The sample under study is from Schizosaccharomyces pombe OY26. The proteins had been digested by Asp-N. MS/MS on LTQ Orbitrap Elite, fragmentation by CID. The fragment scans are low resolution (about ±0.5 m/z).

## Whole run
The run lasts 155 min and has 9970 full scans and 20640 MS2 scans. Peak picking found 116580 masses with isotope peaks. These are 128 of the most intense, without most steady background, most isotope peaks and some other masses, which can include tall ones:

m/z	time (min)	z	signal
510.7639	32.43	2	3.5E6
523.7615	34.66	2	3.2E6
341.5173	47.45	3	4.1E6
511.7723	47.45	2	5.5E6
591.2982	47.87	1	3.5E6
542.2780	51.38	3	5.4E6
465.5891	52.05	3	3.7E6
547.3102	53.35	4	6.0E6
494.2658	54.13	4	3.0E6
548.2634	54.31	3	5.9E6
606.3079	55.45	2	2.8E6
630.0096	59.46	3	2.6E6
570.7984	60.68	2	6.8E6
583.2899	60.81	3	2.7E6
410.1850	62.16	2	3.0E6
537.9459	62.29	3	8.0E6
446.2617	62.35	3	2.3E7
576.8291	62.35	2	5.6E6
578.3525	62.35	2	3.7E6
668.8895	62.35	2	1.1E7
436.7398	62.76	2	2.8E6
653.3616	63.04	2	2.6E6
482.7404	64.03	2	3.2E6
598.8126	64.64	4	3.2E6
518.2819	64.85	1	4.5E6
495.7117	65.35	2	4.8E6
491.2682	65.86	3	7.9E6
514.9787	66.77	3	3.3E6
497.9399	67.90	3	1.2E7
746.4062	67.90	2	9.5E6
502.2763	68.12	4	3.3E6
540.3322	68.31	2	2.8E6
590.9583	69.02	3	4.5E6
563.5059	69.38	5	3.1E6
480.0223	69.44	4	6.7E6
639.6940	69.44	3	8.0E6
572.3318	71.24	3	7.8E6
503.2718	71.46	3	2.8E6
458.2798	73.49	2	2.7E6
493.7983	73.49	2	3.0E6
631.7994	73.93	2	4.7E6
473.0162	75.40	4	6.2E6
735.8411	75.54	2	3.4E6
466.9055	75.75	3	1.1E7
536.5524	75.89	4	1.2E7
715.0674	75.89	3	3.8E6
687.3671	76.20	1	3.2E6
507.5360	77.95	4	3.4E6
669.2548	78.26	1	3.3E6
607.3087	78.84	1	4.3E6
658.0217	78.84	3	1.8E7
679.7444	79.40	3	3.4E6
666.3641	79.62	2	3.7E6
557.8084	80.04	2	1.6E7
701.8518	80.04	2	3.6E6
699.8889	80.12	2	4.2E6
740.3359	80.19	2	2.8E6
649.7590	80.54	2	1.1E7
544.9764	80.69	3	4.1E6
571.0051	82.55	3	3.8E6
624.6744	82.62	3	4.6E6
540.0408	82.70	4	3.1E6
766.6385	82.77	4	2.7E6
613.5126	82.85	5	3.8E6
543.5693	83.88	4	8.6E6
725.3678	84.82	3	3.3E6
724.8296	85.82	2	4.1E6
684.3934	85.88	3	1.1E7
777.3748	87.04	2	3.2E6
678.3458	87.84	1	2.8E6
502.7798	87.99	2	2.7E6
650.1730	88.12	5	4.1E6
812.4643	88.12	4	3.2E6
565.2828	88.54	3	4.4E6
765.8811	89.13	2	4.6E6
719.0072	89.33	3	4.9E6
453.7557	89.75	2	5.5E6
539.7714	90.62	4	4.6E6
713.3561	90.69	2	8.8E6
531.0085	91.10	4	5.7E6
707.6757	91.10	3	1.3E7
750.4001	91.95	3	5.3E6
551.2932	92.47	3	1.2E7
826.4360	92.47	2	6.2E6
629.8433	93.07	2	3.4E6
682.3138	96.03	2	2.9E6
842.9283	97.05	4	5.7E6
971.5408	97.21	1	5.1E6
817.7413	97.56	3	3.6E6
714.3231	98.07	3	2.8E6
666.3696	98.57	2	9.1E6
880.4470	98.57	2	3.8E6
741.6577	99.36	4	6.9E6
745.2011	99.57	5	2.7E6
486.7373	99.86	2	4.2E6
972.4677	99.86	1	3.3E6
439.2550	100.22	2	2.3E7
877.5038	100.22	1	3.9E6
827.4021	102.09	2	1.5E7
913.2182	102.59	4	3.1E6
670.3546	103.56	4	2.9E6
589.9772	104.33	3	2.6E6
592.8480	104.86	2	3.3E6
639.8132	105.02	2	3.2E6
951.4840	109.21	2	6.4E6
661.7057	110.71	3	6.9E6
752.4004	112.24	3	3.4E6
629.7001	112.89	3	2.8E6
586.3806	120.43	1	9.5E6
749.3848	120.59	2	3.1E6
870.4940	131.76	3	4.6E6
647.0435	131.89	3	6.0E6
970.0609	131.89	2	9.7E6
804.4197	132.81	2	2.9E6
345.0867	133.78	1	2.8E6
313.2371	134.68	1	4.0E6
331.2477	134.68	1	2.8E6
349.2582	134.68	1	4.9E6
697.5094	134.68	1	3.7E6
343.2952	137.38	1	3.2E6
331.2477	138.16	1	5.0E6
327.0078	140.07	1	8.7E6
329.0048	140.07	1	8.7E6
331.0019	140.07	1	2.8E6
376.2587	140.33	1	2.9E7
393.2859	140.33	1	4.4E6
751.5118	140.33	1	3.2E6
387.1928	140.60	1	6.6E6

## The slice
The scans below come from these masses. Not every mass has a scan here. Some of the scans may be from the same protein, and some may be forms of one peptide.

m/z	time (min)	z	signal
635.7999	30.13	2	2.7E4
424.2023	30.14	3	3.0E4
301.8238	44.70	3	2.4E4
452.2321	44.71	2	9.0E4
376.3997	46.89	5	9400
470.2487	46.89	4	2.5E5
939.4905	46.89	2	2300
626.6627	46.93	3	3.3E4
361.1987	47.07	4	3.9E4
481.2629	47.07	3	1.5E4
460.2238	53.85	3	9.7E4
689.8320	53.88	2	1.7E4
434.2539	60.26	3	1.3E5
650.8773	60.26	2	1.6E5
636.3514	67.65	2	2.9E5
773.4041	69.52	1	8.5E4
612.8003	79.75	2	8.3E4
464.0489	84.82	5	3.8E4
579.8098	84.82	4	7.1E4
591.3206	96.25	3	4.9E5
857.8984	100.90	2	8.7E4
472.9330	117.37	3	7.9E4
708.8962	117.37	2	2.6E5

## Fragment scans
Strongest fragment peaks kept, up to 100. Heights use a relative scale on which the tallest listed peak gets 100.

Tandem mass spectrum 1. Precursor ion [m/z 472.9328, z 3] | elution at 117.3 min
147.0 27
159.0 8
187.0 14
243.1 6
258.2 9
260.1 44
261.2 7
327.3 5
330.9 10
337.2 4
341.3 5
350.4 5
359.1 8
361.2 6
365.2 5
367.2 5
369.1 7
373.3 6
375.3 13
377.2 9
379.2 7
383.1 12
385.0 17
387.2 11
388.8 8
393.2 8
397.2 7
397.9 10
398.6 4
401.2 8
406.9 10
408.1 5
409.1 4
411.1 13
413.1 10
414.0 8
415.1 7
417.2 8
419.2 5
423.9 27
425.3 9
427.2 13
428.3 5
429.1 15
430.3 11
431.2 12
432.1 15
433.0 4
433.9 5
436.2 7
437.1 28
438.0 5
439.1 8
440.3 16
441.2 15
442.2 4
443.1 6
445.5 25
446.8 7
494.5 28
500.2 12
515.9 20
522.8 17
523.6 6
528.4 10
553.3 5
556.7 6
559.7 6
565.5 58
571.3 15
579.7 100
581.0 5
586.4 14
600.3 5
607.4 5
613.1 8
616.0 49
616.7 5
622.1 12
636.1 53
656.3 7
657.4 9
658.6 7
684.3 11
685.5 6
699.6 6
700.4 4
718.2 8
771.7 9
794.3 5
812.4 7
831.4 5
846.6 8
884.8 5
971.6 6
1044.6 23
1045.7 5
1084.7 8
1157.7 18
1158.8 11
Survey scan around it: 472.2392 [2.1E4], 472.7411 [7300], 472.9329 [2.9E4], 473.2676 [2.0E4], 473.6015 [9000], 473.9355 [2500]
Fragment ions:
* 147.0 = y1 +Q
* 260.1 = y2 +I
* 373.3 = y3 +L
* 586.4 = y5 +RG
* 846.6 = y7 +FL
* 423.9 = y7²⁺
* 515.9 = y9²⁺ +IA
* 616.0 = y11²⁺ +AE
* 187.0 = b2 +DA
* 258.2 = b3 +A
* 387.2 = b4 +E
* 500.2 = b5 +I
* 571.3 = b6 +A
* 718.2 = b7 +F
* 831.4 = b8 +L
* 494.5 = b9²⁺ +R
* 1044.6 = b10 +G
* 522.8 = b10²⁺
* 1157.7 = b11 +L
* 579.7 = b11²⁺
* 636.1 = b12²⁺ +I
* 243.1 = y2-NH3
* 159.0 = a2
* 359.1 = a4
* 1045.7 = b10 iso1
* 1158.8 = b11 iso1
Matches:
1. DAAEIAFLRGLIQ (almost certain, 99%)
Protein: Glutamate synthase [NADH] (glt1, Q9C102)

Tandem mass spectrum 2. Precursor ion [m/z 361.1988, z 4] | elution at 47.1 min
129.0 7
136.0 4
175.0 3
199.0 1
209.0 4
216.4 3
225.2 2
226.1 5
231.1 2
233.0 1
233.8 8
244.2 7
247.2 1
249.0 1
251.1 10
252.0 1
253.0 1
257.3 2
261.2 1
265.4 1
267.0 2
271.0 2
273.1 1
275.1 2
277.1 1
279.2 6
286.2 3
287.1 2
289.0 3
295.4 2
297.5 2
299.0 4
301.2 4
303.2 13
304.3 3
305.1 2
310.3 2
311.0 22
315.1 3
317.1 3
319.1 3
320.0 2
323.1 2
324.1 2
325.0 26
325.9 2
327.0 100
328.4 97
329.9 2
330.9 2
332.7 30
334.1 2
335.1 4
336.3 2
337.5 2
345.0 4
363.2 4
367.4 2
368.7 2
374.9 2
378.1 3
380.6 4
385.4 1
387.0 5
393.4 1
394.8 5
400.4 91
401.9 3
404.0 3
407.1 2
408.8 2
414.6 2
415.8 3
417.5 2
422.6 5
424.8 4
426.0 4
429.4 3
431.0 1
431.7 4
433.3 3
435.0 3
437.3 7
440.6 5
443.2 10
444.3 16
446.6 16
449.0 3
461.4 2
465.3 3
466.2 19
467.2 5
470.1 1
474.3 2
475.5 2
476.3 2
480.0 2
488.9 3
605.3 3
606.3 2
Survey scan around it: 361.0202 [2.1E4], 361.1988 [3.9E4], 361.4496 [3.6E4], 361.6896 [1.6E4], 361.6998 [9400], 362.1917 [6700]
Fragment ions:
* 175.0 = y1 +R
* 303.2 = y2 +Q
* 466.2 = y3 +Y
* 400.4 = y9³⁺
* 443.2 = y10³⁺ +K
* 244.2 = b2 +DK
* 136.0 = immonium Y
* 467.2 = y3 iso1
Matches:
1. DKLRGFMKYQR (almost certain, 99%)
Protein: Glutamate synthase [NADH] (glt1, Q9C102)

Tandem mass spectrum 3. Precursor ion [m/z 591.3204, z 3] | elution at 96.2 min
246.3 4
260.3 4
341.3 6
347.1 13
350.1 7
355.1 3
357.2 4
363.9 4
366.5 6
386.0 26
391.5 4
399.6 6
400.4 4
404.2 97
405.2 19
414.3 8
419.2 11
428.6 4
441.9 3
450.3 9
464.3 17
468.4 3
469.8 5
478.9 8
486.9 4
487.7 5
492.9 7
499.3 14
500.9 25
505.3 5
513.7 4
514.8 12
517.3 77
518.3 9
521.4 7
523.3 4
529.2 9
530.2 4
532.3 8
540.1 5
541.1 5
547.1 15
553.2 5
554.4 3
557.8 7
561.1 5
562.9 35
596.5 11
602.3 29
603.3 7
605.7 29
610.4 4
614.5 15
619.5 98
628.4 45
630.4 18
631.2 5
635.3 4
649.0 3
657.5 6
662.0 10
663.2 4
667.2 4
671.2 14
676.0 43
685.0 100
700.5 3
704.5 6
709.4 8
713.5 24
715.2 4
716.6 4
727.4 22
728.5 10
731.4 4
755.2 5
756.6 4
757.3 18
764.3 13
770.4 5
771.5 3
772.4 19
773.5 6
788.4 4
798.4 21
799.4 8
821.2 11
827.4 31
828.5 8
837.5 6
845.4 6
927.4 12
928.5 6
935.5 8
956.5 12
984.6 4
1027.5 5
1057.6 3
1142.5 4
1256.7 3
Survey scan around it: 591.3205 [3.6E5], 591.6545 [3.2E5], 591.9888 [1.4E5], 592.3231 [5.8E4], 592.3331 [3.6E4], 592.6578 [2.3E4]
Fragment ions:
* 260.3 = y2 +KL
* 505.3 = y4 +NM
* 602.3 = y5 +P
* 772.4 = y7 +GI
* 935.5 = y8 +Y
* 468.4 = y8²⁺
* 532.3 = y9²⁺ +Q
* 596.5 = b6
* 709.4 = b7 +L
* 837.5 = b8 +Q
* 419.2 = b8²⁺
* 500.9 = b9²⁺ +Y
* 1057.6 = b10 +G
* 529.2 = b10²⁺
* 757.3 = b14²⁺
* 821.2 = b15²⁺ +K
* 603.3 = y5 iso1
* 773.5 = y7 iso1
Matches:
1. DRPGGLLQYGIPNMKL (highly likely, 90%)
2. DVRGWLAEGGTLIGTAR (less likely, 5%)
Protein: Glutamate synthase [NADH] (glt1, Q9C102)

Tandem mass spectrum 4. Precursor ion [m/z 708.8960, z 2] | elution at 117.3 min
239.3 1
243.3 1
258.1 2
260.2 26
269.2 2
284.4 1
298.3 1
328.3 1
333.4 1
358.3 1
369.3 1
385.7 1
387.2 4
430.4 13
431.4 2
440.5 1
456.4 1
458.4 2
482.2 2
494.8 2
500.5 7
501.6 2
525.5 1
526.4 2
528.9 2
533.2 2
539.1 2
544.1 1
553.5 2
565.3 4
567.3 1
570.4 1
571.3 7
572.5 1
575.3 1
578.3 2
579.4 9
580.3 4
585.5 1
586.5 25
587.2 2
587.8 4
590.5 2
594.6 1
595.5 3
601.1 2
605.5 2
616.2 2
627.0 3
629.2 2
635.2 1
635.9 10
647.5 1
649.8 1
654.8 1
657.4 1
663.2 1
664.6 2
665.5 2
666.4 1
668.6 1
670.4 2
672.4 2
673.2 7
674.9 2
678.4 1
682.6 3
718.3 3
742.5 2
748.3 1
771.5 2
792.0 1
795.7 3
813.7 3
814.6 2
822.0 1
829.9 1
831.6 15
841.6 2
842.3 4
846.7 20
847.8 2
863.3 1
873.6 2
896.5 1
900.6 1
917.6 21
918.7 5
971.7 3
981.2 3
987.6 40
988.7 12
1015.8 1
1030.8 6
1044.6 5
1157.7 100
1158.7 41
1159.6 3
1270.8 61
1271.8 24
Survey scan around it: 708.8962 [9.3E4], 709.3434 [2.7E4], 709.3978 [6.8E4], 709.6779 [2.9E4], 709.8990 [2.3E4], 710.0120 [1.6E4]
The same neutral mass as scan 1, in a different charge state and at about the same time. Shared peaks include scan 1's b8, b10, b11, b11²⁺, b12²⁺, y2, y5 and y7.
Fragment ions:
* 260.2 = y2 +IQ
* 430.4 = y4 +GL
* 586.5 = y5 +R
* 846.7 = y7 +FL
* 917.6 = y8 +A
* 1030.8 = y9 +I
* 387.2 = b4
* 500.5 = b5 +I
* 571.3 = b6 +A
* 718.3 = b7 +F
* 831.6 = b8 +L
* 987.6 = b9 +R
* 1044.6 = b10 +G
* 1157.7 = b11 +L
* 579.4 = b11²⁺
* 1270.8 = b12 +I
* 635.9 = b12²⁺
* 682.6 = y6-NH3
* 482.2 = b5-H2O
* 431.4 = y4 iso1
* 501.6 = b5 iso1
* 572.5 = b6 iso1
* 847.8 = y7 iso1
* 918.7 = y8 iso1
* 988.7 = b9 iso1
* 1158.7 = b11 iso1
* 1271.8 = b12 iso1
Matches:
1. DAAEIAFLRGLIQ (almost certain, 99%)
Protein: Glutamate synthase [NADH] (glt1, Q9C102)

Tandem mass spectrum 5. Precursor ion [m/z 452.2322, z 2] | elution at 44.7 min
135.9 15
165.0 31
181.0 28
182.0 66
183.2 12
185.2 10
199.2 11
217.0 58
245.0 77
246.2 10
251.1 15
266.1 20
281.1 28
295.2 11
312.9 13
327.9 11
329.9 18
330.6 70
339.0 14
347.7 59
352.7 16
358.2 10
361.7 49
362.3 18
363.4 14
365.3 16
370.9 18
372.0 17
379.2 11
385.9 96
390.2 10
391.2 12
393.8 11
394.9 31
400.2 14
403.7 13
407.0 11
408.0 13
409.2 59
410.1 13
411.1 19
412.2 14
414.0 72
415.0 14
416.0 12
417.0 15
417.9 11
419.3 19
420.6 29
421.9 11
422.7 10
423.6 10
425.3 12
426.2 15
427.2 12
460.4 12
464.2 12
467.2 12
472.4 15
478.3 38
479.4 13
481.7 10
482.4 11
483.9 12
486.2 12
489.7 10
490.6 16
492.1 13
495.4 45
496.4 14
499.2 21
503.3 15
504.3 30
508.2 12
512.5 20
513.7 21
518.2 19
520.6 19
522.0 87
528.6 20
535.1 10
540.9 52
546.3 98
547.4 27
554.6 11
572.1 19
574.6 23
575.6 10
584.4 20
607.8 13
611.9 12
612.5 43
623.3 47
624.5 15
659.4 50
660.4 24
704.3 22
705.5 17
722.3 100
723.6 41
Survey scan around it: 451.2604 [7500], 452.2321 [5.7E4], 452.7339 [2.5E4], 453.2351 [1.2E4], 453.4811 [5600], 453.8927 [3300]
Fragment ions:
* 182.0 = y1 +Y
* 281.1 = y2 +V
* 409.2 = y3 +K
* 546.3 = y4 +H
* 659.4 = y5 +L
* 394.9 = y6²⁺ +E
* 245.0 = b2 +DE
* 358.2 = b3 +L
* 623.3 = b5 +HK
* 722.3 = b6 +V
* 704.3 = b6-H2O
* 217.0 = a2
* 410.1 = y3 iso1
* 547.4 = y4 iso1
* 624.5 = b5 iso1
* 660.4 = y5 iso1
Matches:
1. DELHKVY (almost certain, 99%)
Protein: Glutamate synthase [NADH] (glt1, Q9C102)

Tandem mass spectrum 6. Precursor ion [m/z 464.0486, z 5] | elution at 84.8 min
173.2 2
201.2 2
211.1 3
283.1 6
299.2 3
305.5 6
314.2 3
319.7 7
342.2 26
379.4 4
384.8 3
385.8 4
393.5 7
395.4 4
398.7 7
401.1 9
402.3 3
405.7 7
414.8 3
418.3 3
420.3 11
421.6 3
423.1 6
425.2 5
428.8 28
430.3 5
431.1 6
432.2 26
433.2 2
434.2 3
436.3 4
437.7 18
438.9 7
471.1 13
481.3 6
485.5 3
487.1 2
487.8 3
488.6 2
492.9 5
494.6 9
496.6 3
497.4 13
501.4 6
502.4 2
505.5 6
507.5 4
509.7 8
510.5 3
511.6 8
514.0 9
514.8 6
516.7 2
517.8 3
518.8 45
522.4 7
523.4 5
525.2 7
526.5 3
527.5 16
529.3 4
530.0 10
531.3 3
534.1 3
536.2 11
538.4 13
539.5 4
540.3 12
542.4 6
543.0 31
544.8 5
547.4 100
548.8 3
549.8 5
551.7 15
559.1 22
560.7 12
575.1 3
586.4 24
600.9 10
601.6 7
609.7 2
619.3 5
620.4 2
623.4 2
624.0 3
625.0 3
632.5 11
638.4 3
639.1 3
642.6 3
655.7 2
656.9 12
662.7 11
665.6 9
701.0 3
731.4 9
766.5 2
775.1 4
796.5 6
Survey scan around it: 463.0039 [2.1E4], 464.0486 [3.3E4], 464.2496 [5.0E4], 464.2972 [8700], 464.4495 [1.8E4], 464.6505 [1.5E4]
Fragment ions:
* 527.5 = y9²⁺
* 600.9 = y10²⁺ +F
* 401.1 = y10³⁺
* 665.6 = y11²⁺ +E
* 731.4 = y12²⁺ +M
* 511.6 = y13³⁺ +A
* 560.7 = y14³⁺ +F
* 638.4 = b6
* 428.8 = b8²⁺ +FA
* 559.1 = b10²⁺ +ME
* 632.5 = b11²⁺ +F
* 662.7 = y17³⁺ or b17³⁺
Matches:
1. DSKGIHFAMEFLHKNTKSLL (almost certain, 99%)
Protein: Glutamate synthase [NADH] (glt1, Q9C102)

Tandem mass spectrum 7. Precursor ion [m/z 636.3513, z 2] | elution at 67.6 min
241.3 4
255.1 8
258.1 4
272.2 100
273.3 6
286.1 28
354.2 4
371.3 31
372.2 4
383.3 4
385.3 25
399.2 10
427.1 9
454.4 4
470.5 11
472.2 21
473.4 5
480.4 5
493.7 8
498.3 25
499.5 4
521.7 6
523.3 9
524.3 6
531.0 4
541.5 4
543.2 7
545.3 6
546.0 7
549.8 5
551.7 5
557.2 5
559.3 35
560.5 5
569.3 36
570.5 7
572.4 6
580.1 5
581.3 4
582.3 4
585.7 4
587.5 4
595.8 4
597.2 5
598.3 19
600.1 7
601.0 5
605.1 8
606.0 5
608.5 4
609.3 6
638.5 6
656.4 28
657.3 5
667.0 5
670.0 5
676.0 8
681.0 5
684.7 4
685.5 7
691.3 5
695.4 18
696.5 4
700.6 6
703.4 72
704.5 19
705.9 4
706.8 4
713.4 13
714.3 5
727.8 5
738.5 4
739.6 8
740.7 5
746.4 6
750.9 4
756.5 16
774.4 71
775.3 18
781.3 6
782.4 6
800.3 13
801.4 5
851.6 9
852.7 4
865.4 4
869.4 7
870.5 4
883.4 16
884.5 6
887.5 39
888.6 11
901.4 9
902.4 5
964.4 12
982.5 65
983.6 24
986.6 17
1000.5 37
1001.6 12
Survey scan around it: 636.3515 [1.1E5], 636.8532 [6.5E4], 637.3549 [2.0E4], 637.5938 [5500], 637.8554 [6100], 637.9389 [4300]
Fragment ions:
* 272.2 = y2 +PR
* 371.3 = y3 +V
* 472.2 = y4 +T
* 559.3 = y5 +S
* 703.4 = y7 +SG
* 774.4 = y8 +A
* 887.5 = y9 +L
* 986.6 = y10 +V
* 493.7 = y10²⁺
* 286.1 = b3 +DAV
* 385.3 = b4 +V
* 498.3 = b5 +L
* 569.3 = b6 +A
* 656.4 = b7 +S
* 713.4 = b8 +G
* 800.3 = b9 +S
* 901.4 = b10 +T
* 1000.5 = b11 +V
* 255.1 = y2-NH3
* 354.2 = y3-NH3
* 598.3 = y6-H2O
* 869.4 = y9-H2O
* 695.4 = b8-H2O
* 782.4 = b9-H2O
* 883.4 = b10-H2O
* 982.5 = b11-H2O
* 258.1 = a3
* 372.2 = y3 iso1
* 473.4 = y4 iso1
* 570.5 = b6 iso1
* 657.3 = b7 iso1
* 696.5 = b8-H2O iso1
* 704.5 = y7 iso1
* 714.3 = b8 iso1
* 775.3 = y8 iso1
* 801.4 = b9 iso1
* 884.5 = b10-H2O iso1
* 888.6 = y9 iso1
* 902.4 = b10 iso1
* 983.6 = b11-H2O iso1
* 1001.6 = b11 iso1
Matches:
1. DAVVLASGSTVPR (almost certain, 99%)
Protein: Glutamate synthase [NADH] (glt1, Q9C102)

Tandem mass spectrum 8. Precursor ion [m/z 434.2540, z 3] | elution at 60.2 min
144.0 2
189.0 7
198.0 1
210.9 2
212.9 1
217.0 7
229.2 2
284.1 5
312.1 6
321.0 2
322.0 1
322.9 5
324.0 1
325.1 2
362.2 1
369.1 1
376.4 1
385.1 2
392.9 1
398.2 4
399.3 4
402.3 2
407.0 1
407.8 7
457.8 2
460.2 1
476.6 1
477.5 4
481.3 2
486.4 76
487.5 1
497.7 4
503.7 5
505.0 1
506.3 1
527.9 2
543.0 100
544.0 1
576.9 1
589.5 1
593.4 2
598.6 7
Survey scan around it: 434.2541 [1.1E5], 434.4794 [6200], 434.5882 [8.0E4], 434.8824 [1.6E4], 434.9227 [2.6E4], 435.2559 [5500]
Fragment ions:
* 486.4 = y10²⁺
* 543.0 = y11²⁺ +L
* 217.0 = b2 +DT
* 312.1 = b3-H2O
* 189.0 = a2
Matches:
1. DTLGATVKKSAPL (almost certain, 99%)
Protein: Glutamate synthase [NADH] (glt1, Q9C102)

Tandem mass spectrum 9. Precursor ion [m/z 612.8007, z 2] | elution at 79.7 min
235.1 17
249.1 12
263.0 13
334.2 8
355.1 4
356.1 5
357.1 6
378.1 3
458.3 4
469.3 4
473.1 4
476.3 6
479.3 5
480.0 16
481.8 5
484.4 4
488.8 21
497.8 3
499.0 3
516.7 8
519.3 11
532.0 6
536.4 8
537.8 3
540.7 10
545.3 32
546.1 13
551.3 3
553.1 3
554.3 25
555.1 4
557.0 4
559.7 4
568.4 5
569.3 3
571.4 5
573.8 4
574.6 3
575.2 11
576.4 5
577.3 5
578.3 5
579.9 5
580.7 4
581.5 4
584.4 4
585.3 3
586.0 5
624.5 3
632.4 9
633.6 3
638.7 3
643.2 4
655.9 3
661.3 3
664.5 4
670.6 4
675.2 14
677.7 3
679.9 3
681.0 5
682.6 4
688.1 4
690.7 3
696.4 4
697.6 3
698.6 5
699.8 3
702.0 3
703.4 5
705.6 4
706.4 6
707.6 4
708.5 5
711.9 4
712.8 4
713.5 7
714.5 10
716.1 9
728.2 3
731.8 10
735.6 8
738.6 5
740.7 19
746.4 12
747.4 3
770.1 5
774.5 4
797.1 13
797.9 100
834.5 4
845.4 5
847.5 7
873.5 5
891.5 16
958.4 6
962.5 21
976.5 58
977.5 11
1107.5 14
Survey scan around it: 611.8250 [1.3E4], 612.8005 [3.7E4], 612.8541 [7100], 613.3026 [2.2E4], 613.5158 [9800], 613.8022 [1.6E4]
Fragment ions:
* 249.1 = y2 +MV
* 378.1 = y3 +E
* 479.3 = y4 +T
* 706.4 = y6 +IN
* 834.5 = y7 +K
* 891.5 = y8 +G
* 962.5 = y9 +A
* 263.0 = b2 +DF
* 334.2 = b3 +A
* 519.3 = b5 +GK
* 632.4 = b6 +I
* 746.4 = b7 +N
* 847.5 = b8 +T
* 976.5 = b9 +E
* 488.8 = b9²⁺
* 1107.5 = b10 +M
* 554.3 = b10²⁺
* 575.2 = y5-H2O
* 873.5 = y8-H2O
* 958.4 = b9-H2O
* 545.3 = b10-H2O²⁺
* 235.1 = a2
* 576.4 = y5-H2O iso1
* 633.6 = b6 iso1
* 707.6 = y6 iso1
* 747.4 = b7 iso1
* 977.5 = b9 iso1
Matches:
1. DFAGKINTEMV (almost certain, 99%)
Protein: Glutamate synthase [NADH] (glt1, Q9C102)

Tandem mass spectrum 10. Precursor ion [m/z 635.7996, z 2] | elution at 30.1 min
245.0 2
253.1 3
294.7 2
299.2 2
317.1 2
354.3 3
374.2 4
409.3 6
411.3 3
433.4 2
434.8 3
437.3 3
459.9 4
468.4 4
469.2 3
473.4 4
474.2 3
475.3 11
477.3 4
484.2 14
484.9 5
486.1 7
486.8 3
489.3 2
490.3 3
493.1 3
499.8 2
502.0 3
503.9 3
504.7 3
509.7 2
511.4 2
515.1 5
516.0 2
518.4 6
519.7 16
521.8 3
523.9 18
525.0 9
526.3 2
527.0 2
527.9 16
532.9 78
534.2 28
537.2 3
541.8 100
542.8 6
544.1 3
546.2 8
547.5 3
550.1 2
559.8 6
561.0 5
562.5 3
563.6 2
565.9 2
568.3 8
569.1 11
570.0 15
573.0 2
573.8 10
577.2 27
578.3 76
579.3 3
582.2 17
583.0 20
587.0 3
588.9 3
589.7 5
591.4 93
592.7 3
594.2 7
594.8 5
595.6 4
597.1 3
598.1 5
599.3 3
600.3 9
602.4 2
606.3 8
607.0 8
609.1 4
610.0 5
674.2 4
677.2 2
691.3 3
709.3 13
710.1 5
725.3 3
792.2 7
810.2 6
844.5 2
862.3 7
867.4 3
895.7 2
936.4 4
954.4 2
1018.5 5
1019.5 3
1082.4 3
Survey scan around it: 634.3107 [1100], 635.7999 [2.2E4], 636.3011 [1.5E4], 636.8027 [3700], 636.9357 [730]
Fragment ions:
* 317.1 = y3 +QVA
* 725.3 = y7
* 862.3 = y8 +H
* 1018.5 = y9 +R
* 578.3 = y10²⁺ +H
* 253.1 = b2 +DH
* 409.3 = b3 +R
* 546.2 = b4 +H
* 709.3 = b5 +Y
* 810.2 = b6 +T
* 867.4 = b7 +G
* 954.4 = b8 +S
* 1082.4 = b9 +Q
* 541.8 = b9²⁺
* 591.4 = b10²⁺ +V
* 299.2 = y3-H2O
* 691.3 = b5-H2O
* 792.2 = b6-H2O
* 936.4 = b8-H2O
* 532.9 = b9-H2O²⁺
* 710.1 = b5 iso1
* 1019.5 = y9 iso1
Matches:
1. DHRHYTGSQVA (almost certain, 99%)
Protein: Glutamate synthase [NADH] (glt1, Q9C102)

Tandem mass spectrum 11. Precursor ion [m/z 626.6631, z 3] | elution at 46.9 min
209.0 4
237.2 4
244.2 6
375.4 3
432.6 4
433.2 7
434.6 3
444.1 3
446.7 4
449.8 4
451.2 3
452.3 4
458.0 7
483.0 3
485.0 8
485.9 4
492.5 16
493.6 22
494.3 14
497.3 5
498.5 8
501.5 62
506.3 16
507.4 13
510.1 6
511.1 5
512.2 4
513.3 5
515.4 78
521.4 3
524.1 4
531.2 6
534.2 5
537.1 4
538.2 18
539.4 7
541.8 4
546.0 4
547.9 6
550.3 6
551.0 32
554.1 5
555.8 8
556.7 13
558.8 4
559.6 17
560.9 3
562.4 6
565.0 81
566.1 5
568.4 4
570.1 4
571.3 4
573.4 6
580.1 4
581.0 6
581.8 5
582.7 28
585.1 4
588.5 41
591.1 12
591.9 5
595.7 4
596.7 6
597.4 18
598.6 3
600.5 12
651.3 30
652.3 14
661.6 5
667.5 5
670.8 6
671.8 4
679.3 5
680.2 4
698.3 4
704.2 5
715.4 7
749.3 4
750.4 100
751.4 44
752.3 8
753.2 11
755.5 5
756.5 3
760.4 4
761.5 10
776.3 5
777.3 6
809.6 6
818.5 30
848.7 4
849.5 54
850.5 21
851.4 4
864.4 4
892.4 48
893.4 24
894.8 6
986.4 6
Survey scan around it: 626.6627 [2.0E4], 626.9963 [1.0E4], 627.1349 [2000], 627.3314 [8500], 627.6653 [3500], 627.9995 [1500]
Fragment ions:
* 538.2 = y4
* 651.3 = y5 +I
* 750.4 = y6 +V
* 849.5 = y7 +V
* 986.4 = y8 +H
* 493.6 = y8²⁺
* 591.1 = y10²⁺ +GH
* 761.5 = y13²⁺ +NRA
* 588.5 = y15³⁺ +QL
* 698.3 = b6
* 892.4 = b8 +GH
* 515.4 = b9²⁺ +H
* 565.0 = b10²⁺ +V
* 485.0 = y8-H2O²⁺
* 506.3 = b9-H2O²⁺
* 555.8 = b10-H2O²⁺
* 539.4 = y4 iso1
* 652.3 = y5 iso1
* 751.4 = y6 iso1
* 850.5 = y7 iso1
* 893.4 = b8 iso1
Matches:
1. DQLNRAGHHVVIYERA (almost certain, 99%)
Protein: Glutamate synthase [NADH] (glt1, Q9C102)

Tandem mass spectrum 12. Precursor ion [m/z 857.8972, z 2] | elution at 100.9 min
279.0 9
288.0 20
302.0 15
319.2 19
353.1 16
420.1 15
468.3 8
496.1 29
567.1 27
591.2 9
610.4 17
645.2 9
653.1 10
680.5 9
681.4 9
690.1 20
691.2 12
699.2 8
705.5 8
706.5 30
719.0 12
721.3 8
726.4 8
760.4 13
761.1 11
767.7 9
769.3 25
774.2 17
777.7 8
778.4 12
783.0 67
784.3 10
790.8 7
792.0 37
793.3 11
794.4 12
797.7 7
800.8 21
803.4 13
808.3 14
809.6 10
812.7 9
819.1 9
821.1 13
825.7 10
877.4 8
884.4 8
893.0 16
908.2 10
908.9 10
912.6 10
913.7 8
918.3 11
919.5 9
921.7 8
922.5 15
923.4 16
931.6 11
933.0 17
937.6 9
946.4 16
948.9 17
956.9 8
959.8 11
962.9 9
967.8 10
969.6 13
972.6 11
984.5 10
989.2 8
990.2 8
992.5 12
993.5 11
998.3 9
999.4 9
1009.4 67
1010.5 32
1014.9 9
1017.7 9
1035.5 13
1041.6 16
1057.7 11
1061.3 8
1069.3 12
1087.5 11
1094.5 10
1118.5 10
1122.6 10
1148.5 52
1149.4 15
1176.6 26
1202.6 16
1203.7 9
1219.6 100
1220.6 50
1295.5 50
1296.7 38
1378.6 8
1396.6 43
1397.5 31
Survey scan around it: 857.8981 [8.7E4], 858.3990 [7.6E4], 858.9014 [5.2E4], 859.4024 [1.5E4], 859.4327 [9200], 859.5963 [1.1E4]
Fragment ions:
* 319.2 = y2 +WN
* 420.1 = y3 +T
* 567.1 = y4 +F
* 808.3 = y6 +KI
* 922.5 = y7 +N
* 1009.4 = y8 +S
* 1122.6 = y9 +I
* 1219.6 = y10 +P
* 610.4 = y10²⁺
* 279.0 = b2 +DY
* 496.1 = b4 +GC[Carbamidomethyl]
* 793.3 = b7 +PIS
* 1035.5 = b9 +NK
* 1148.5 = b10 +I
* 1295.5 = b11 +F
* 1396.6 = b12 +T
* 792.0 = b13²⁺ +W
* 302.0 = y2-NH3
* 1202.6 = y10-NH3
* 1378.6 = b12-H2O
* 468.3 = a4
* 1010.5 = y8 iso1
* 1149.4 = b10 iso1
* 1203.7 = y10-NH3 iso1
* 1220.6 = y10 iso1
* 1296.7 = b11 iso1
* 1397.5 = b12 iso1
Matches:
1. DYGC[Carbamidomethyl]PISNKIFTWN (almost certain, 99%)
Protein: Glutamate synthase [NADH] (glt1, Q9C102)

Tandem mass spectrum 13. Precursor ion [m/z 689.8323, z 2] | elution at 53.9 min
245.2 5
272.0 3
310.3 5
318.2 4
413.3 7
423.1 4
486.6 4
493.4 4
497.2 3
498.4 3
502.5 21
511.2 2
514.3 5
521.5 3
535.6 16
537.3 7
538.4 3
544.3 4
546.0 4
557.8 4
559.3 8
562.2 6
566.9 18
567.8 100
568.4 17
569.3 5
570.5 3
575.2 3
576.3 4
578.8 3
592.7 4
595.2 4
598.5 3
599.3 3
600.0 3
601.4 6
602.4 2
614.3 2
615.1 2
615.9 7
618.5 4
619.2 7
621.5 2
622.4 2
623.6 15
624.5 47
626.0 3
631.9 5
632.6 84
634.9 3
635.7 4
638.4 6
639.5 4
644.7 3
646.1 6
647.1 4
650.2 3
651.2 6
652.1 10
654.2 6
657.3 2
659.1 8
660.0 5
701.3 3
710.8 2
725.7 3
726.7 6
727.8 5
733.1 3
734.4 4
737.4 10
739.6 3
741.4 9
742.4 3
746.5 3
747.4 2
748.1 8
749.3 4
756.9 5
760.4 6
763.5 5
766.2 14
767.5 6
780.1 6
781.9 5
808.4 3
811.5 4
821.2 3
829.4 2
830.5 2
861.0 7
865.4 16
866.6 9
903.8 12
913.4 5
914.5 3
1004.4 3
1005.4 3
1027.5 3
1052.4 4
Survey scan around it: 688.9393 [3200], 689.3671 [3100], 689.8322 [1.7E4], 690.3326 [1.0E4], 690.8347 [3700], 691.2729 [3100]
Fragment ions:
* 537.3 = y4
* 766.2 = y6 +QT
* 865.4 = y7 +V
* 567.8 = y9²⁺ +LR
* 632.6 = y10²⁺ +E
* 245.2 = b2 +DE
* 514.3 = b4 +LR
* 741.4 = b6 +VQ
* 535.6 = b9²⁺ +TAR
* 502.5 = y8-H2O²⁺
* 497.2 = b4-NH3
* 538.4 = y4 iso1
* 742.4 = b6 iso1
* 866.6 = y7 iso1
Matches:
1. DELRVQTARC[Carbamidomethyl]M (almost certain, 99%)
Protein: Glutamate synthase [NADH] (glt1, Q9C102)

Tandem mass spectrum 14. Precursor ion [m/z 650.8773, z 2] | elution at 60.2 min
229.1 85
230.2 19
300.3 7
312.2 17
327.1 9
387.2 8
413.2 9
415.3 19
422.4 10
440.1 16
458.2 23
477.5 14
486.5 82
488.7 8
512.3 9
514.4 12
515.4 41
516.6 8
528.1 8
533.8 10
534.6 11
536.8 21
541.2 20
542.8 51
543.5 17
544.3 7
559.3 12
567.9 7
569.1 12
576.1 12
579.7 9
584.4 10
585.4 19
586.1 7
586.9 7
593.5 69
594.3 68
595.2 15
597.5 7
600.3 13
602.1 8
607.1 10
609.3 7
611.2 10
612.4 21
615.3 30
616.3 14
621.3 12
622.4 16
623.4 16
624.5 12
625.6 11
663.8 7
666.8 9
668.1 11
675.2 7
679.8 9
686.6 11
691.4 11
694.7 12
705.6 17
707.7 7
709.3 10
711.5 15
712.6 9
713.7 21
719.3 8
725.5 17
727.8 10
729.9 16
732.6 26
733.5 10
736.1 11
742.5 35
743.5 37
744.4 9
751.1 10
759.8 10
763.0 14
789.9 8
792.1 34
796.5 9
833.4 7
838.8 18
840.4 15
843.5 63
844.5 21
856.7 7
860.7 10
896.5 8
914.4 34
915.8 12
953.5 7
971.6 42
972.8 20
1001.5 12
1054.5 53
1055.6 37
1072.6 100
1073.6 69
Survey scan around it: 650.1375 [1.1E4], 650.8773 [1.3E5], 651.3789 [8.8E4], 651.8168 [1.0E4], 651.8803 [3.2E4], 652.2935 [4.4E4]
Fragment ions:
* 229.1 = y2 +PL
* 300.3 = y3 +A
* 515.4 = y5 +KS
* 742.5 = y7 +VK
* 843.5 = y8 +T
* 422.4 = y8²⁺
* 971.6 = y10 +GA
* 486.5 = y10²⁺
* 542.8 = y11²⁺ +L
* 593.5 = y12²⁺ +T
* 458.2 = b5
* 559.3 = b6 +T
* 1001.5 = b10
* 1072.6 = b11 +A
* 953.5 = y10-H2O
* 312.2 = b3-H2O
* 440.1 = b5-H2O
* 541.2 = b6-H2O
* 1054.5 = b11-H2O
* 914.4 = y9 or b9
* 844.5 = y8 iso1
* 1055.6 = b11-H2O iso1
* 1073.6 = b11 iso1
Matches:
1. DTLGATVKKSAPL (almost certain, 99%)
Protein: Glutamate synthase [NADH] (glt1, Q9C102)

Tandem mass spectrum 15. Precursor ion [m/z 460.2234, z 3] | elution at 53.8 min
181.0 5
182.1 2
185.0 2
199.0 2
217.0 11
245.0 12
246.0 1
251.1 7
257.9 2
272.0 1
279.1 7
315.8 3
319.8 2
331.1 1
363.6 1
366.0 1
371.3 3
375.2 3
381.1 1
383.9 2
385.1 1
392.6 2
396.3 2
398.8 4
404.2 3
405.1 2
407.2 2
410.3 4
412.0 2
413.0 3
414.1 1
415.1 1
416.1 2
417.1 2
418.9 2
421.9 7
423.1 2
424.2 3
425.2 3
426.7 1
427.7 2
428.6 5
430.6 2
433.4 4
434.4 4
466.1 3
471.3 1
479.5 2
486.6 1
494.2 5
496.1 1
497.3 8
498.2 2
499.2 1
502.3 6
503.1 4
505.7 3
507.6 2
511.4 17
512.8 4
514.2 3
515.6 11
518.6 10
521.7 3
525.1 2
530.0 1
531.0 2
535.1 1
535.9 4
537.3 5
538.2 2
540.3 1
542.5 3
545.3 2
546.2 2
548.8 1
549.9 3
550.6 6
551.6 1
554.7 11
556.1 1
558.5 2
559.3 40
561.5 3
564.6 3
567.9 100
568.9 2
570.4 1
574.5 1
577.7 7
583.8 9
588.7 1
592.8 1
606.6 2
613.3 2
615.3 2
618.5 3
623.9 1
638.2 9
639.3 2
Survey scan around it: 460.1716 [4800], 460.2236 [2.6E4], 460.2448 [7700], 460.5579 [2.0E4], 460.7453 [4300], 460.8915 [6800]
The same neutral mass as scan 13, at another charge and at about the same time. Recurring here: that scan's b2, b4, y4 and y9²⁺.
Fragment ions:
* 466.1 = y3 +RC[Carbamidomethyl]M
* 537.3 = y4 +A
* 638.2 = y5 +T
* 511.4 = y8²⁺ +RVQ
* 567.9 = y9²⁺ +L
* 245.0 = b2 +DE
* 514.2 = b4 +LR
* 217.0 = a2
* 559.3 = y9-H2O²⁺ or y9-NH3²⁺
* 538.2 = y4 iso1
* 639.3 = y5 iso1
Matches:
1. DELRVQTARC[Carbamidomethyl]M (almost certain, 99%)
Protein: Glutamate synthase [NADH] (glt1, Q9C102)

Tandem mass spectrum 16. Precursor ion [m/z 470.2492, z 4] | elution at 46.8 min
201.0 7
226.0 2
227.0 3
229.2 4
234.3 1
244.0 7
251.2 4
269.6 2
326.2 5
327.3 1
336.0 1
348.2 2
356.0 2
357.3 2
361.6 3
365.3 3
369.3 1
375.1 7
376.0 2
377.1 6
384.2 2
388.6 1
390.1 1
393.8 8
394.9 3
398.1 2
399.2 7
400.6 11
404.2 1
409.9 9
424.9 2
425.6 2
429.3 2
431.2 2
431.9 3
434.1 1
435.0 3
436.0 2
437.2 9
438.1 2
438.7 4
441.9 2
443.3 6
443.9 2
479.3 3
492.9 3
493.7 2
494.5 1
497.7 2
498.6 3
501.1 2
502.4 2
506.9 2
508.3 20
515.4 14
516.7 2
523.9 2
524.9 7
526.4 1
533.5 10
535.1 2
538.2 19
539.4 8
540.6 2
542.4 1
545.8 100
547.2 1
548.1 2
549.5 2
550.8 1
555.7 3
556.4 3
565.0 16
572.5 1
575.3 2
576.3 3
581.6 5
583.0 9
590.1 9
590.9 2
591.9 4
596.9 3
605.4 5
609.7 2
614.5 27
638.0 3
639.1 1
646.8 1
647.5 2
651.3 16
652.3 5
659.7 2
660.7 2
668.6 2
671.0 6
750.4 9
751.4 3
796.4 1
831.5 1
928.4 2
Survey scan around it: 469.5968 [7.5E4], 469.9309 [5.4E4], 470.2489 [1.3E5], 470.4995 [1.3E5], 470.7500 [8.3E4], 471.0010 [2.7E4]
The same neutral mass as scan 11, in a different charge state and at about the same time. Shared peaks include scan 11's b9²⁺, b10²⁺, y4, y5 and y6.
Fragment ions:
* 375.1 = y3 +ERA
* 538.2 = y4 +Y
* 651.3 = y5 +I
* 750.4 = y6 +V
* 508.3 = y13³⁺
* 545.8 = y14³⁺ +L
* 244.0 = b2 +DQ
* 515.4 = b9²⁺
* 565.0 = b10²⁺ +V
* 614.5 = b11²⁺ +V
* 409.9 = b11³⁺
* 227.0 = b2-NH3
* 376.0 = y3 iso1
* 652.3 = y5 iso1
* 751.4 = y6 iso1
Matches:
1. DQLNRAGHHVVIYERA (almost certain, 99%)
Protein: Glutamate synthase [NADH] (glt1, Q9C102)

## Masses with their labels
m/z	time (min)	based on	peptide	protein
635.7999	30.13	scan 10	DHRHYTGSQVA	glt1
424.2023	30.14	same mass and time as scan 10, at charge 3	DHRHYTGSQVA	glt1
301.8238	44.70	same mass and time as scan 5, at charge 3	DELHKVY	glt1
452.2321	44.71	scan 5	DELHKVY	glt1
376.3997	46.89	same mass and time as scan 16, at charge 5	DQLNRAGHHVVIYERA	glt1
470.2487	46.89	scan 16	DQLNRAGHHVVIYERA	glt1
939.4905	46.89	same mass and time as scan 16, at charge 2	DQLNRAGHHVVIYERA	glt1
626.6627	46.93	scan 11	DQLNRAGHHVVIYERA	glt1
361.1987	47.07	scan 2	DKLRGFMKYQR	glt1
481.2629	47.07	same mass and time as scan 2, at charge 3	DKLRGFMKYQR	glt1
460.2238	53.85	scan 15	DELRVQTARC[Carbamidomethyl]M	glt1
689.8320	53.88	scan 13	DELRVQTARC[Carbamidomethyl]M	glt1
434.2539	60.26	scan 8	DTLGATVKKSAPL	glt1
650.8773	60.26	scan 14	DTLGATVKKSAPL	glt1
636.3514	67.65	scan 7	DAVVLASGSTVPR	glt1
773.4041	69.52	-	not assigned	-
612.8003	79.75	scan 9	DFAGKINTEMV	glt1
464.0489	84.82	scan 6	DSKGIHFAMEFLHKNTKSLL	glt1
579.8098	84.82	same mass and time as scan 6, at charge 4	DSKGIHFAMEFLHKNTKSLL	glt1
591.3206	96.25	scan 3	DRPGGLLQYGIPNMKL	glt1
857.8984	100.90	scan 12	DYGC[Carbamidomethyl]PISNKIFTWN	glt1
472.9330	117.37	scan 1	DAAEIAFLRGLIQ	glt1
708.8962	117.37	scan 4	DAAEIAFLRGLIQ	glt1

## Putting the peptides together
- Scans 1, 2, 3, 4, 5, 6, 7, 8, 9, 10, 11, 12, 13, 14, 15 and 16: 12 peptides of Glutamate synthase [NADH] (glt1, Q9C102). These scans cover residues 1492-1502, 1509-1532, 1599-1622, 1647-1657, 1667-1680, 1772-1803, 1837-1856 and 1864-1883 of its 2111 residues.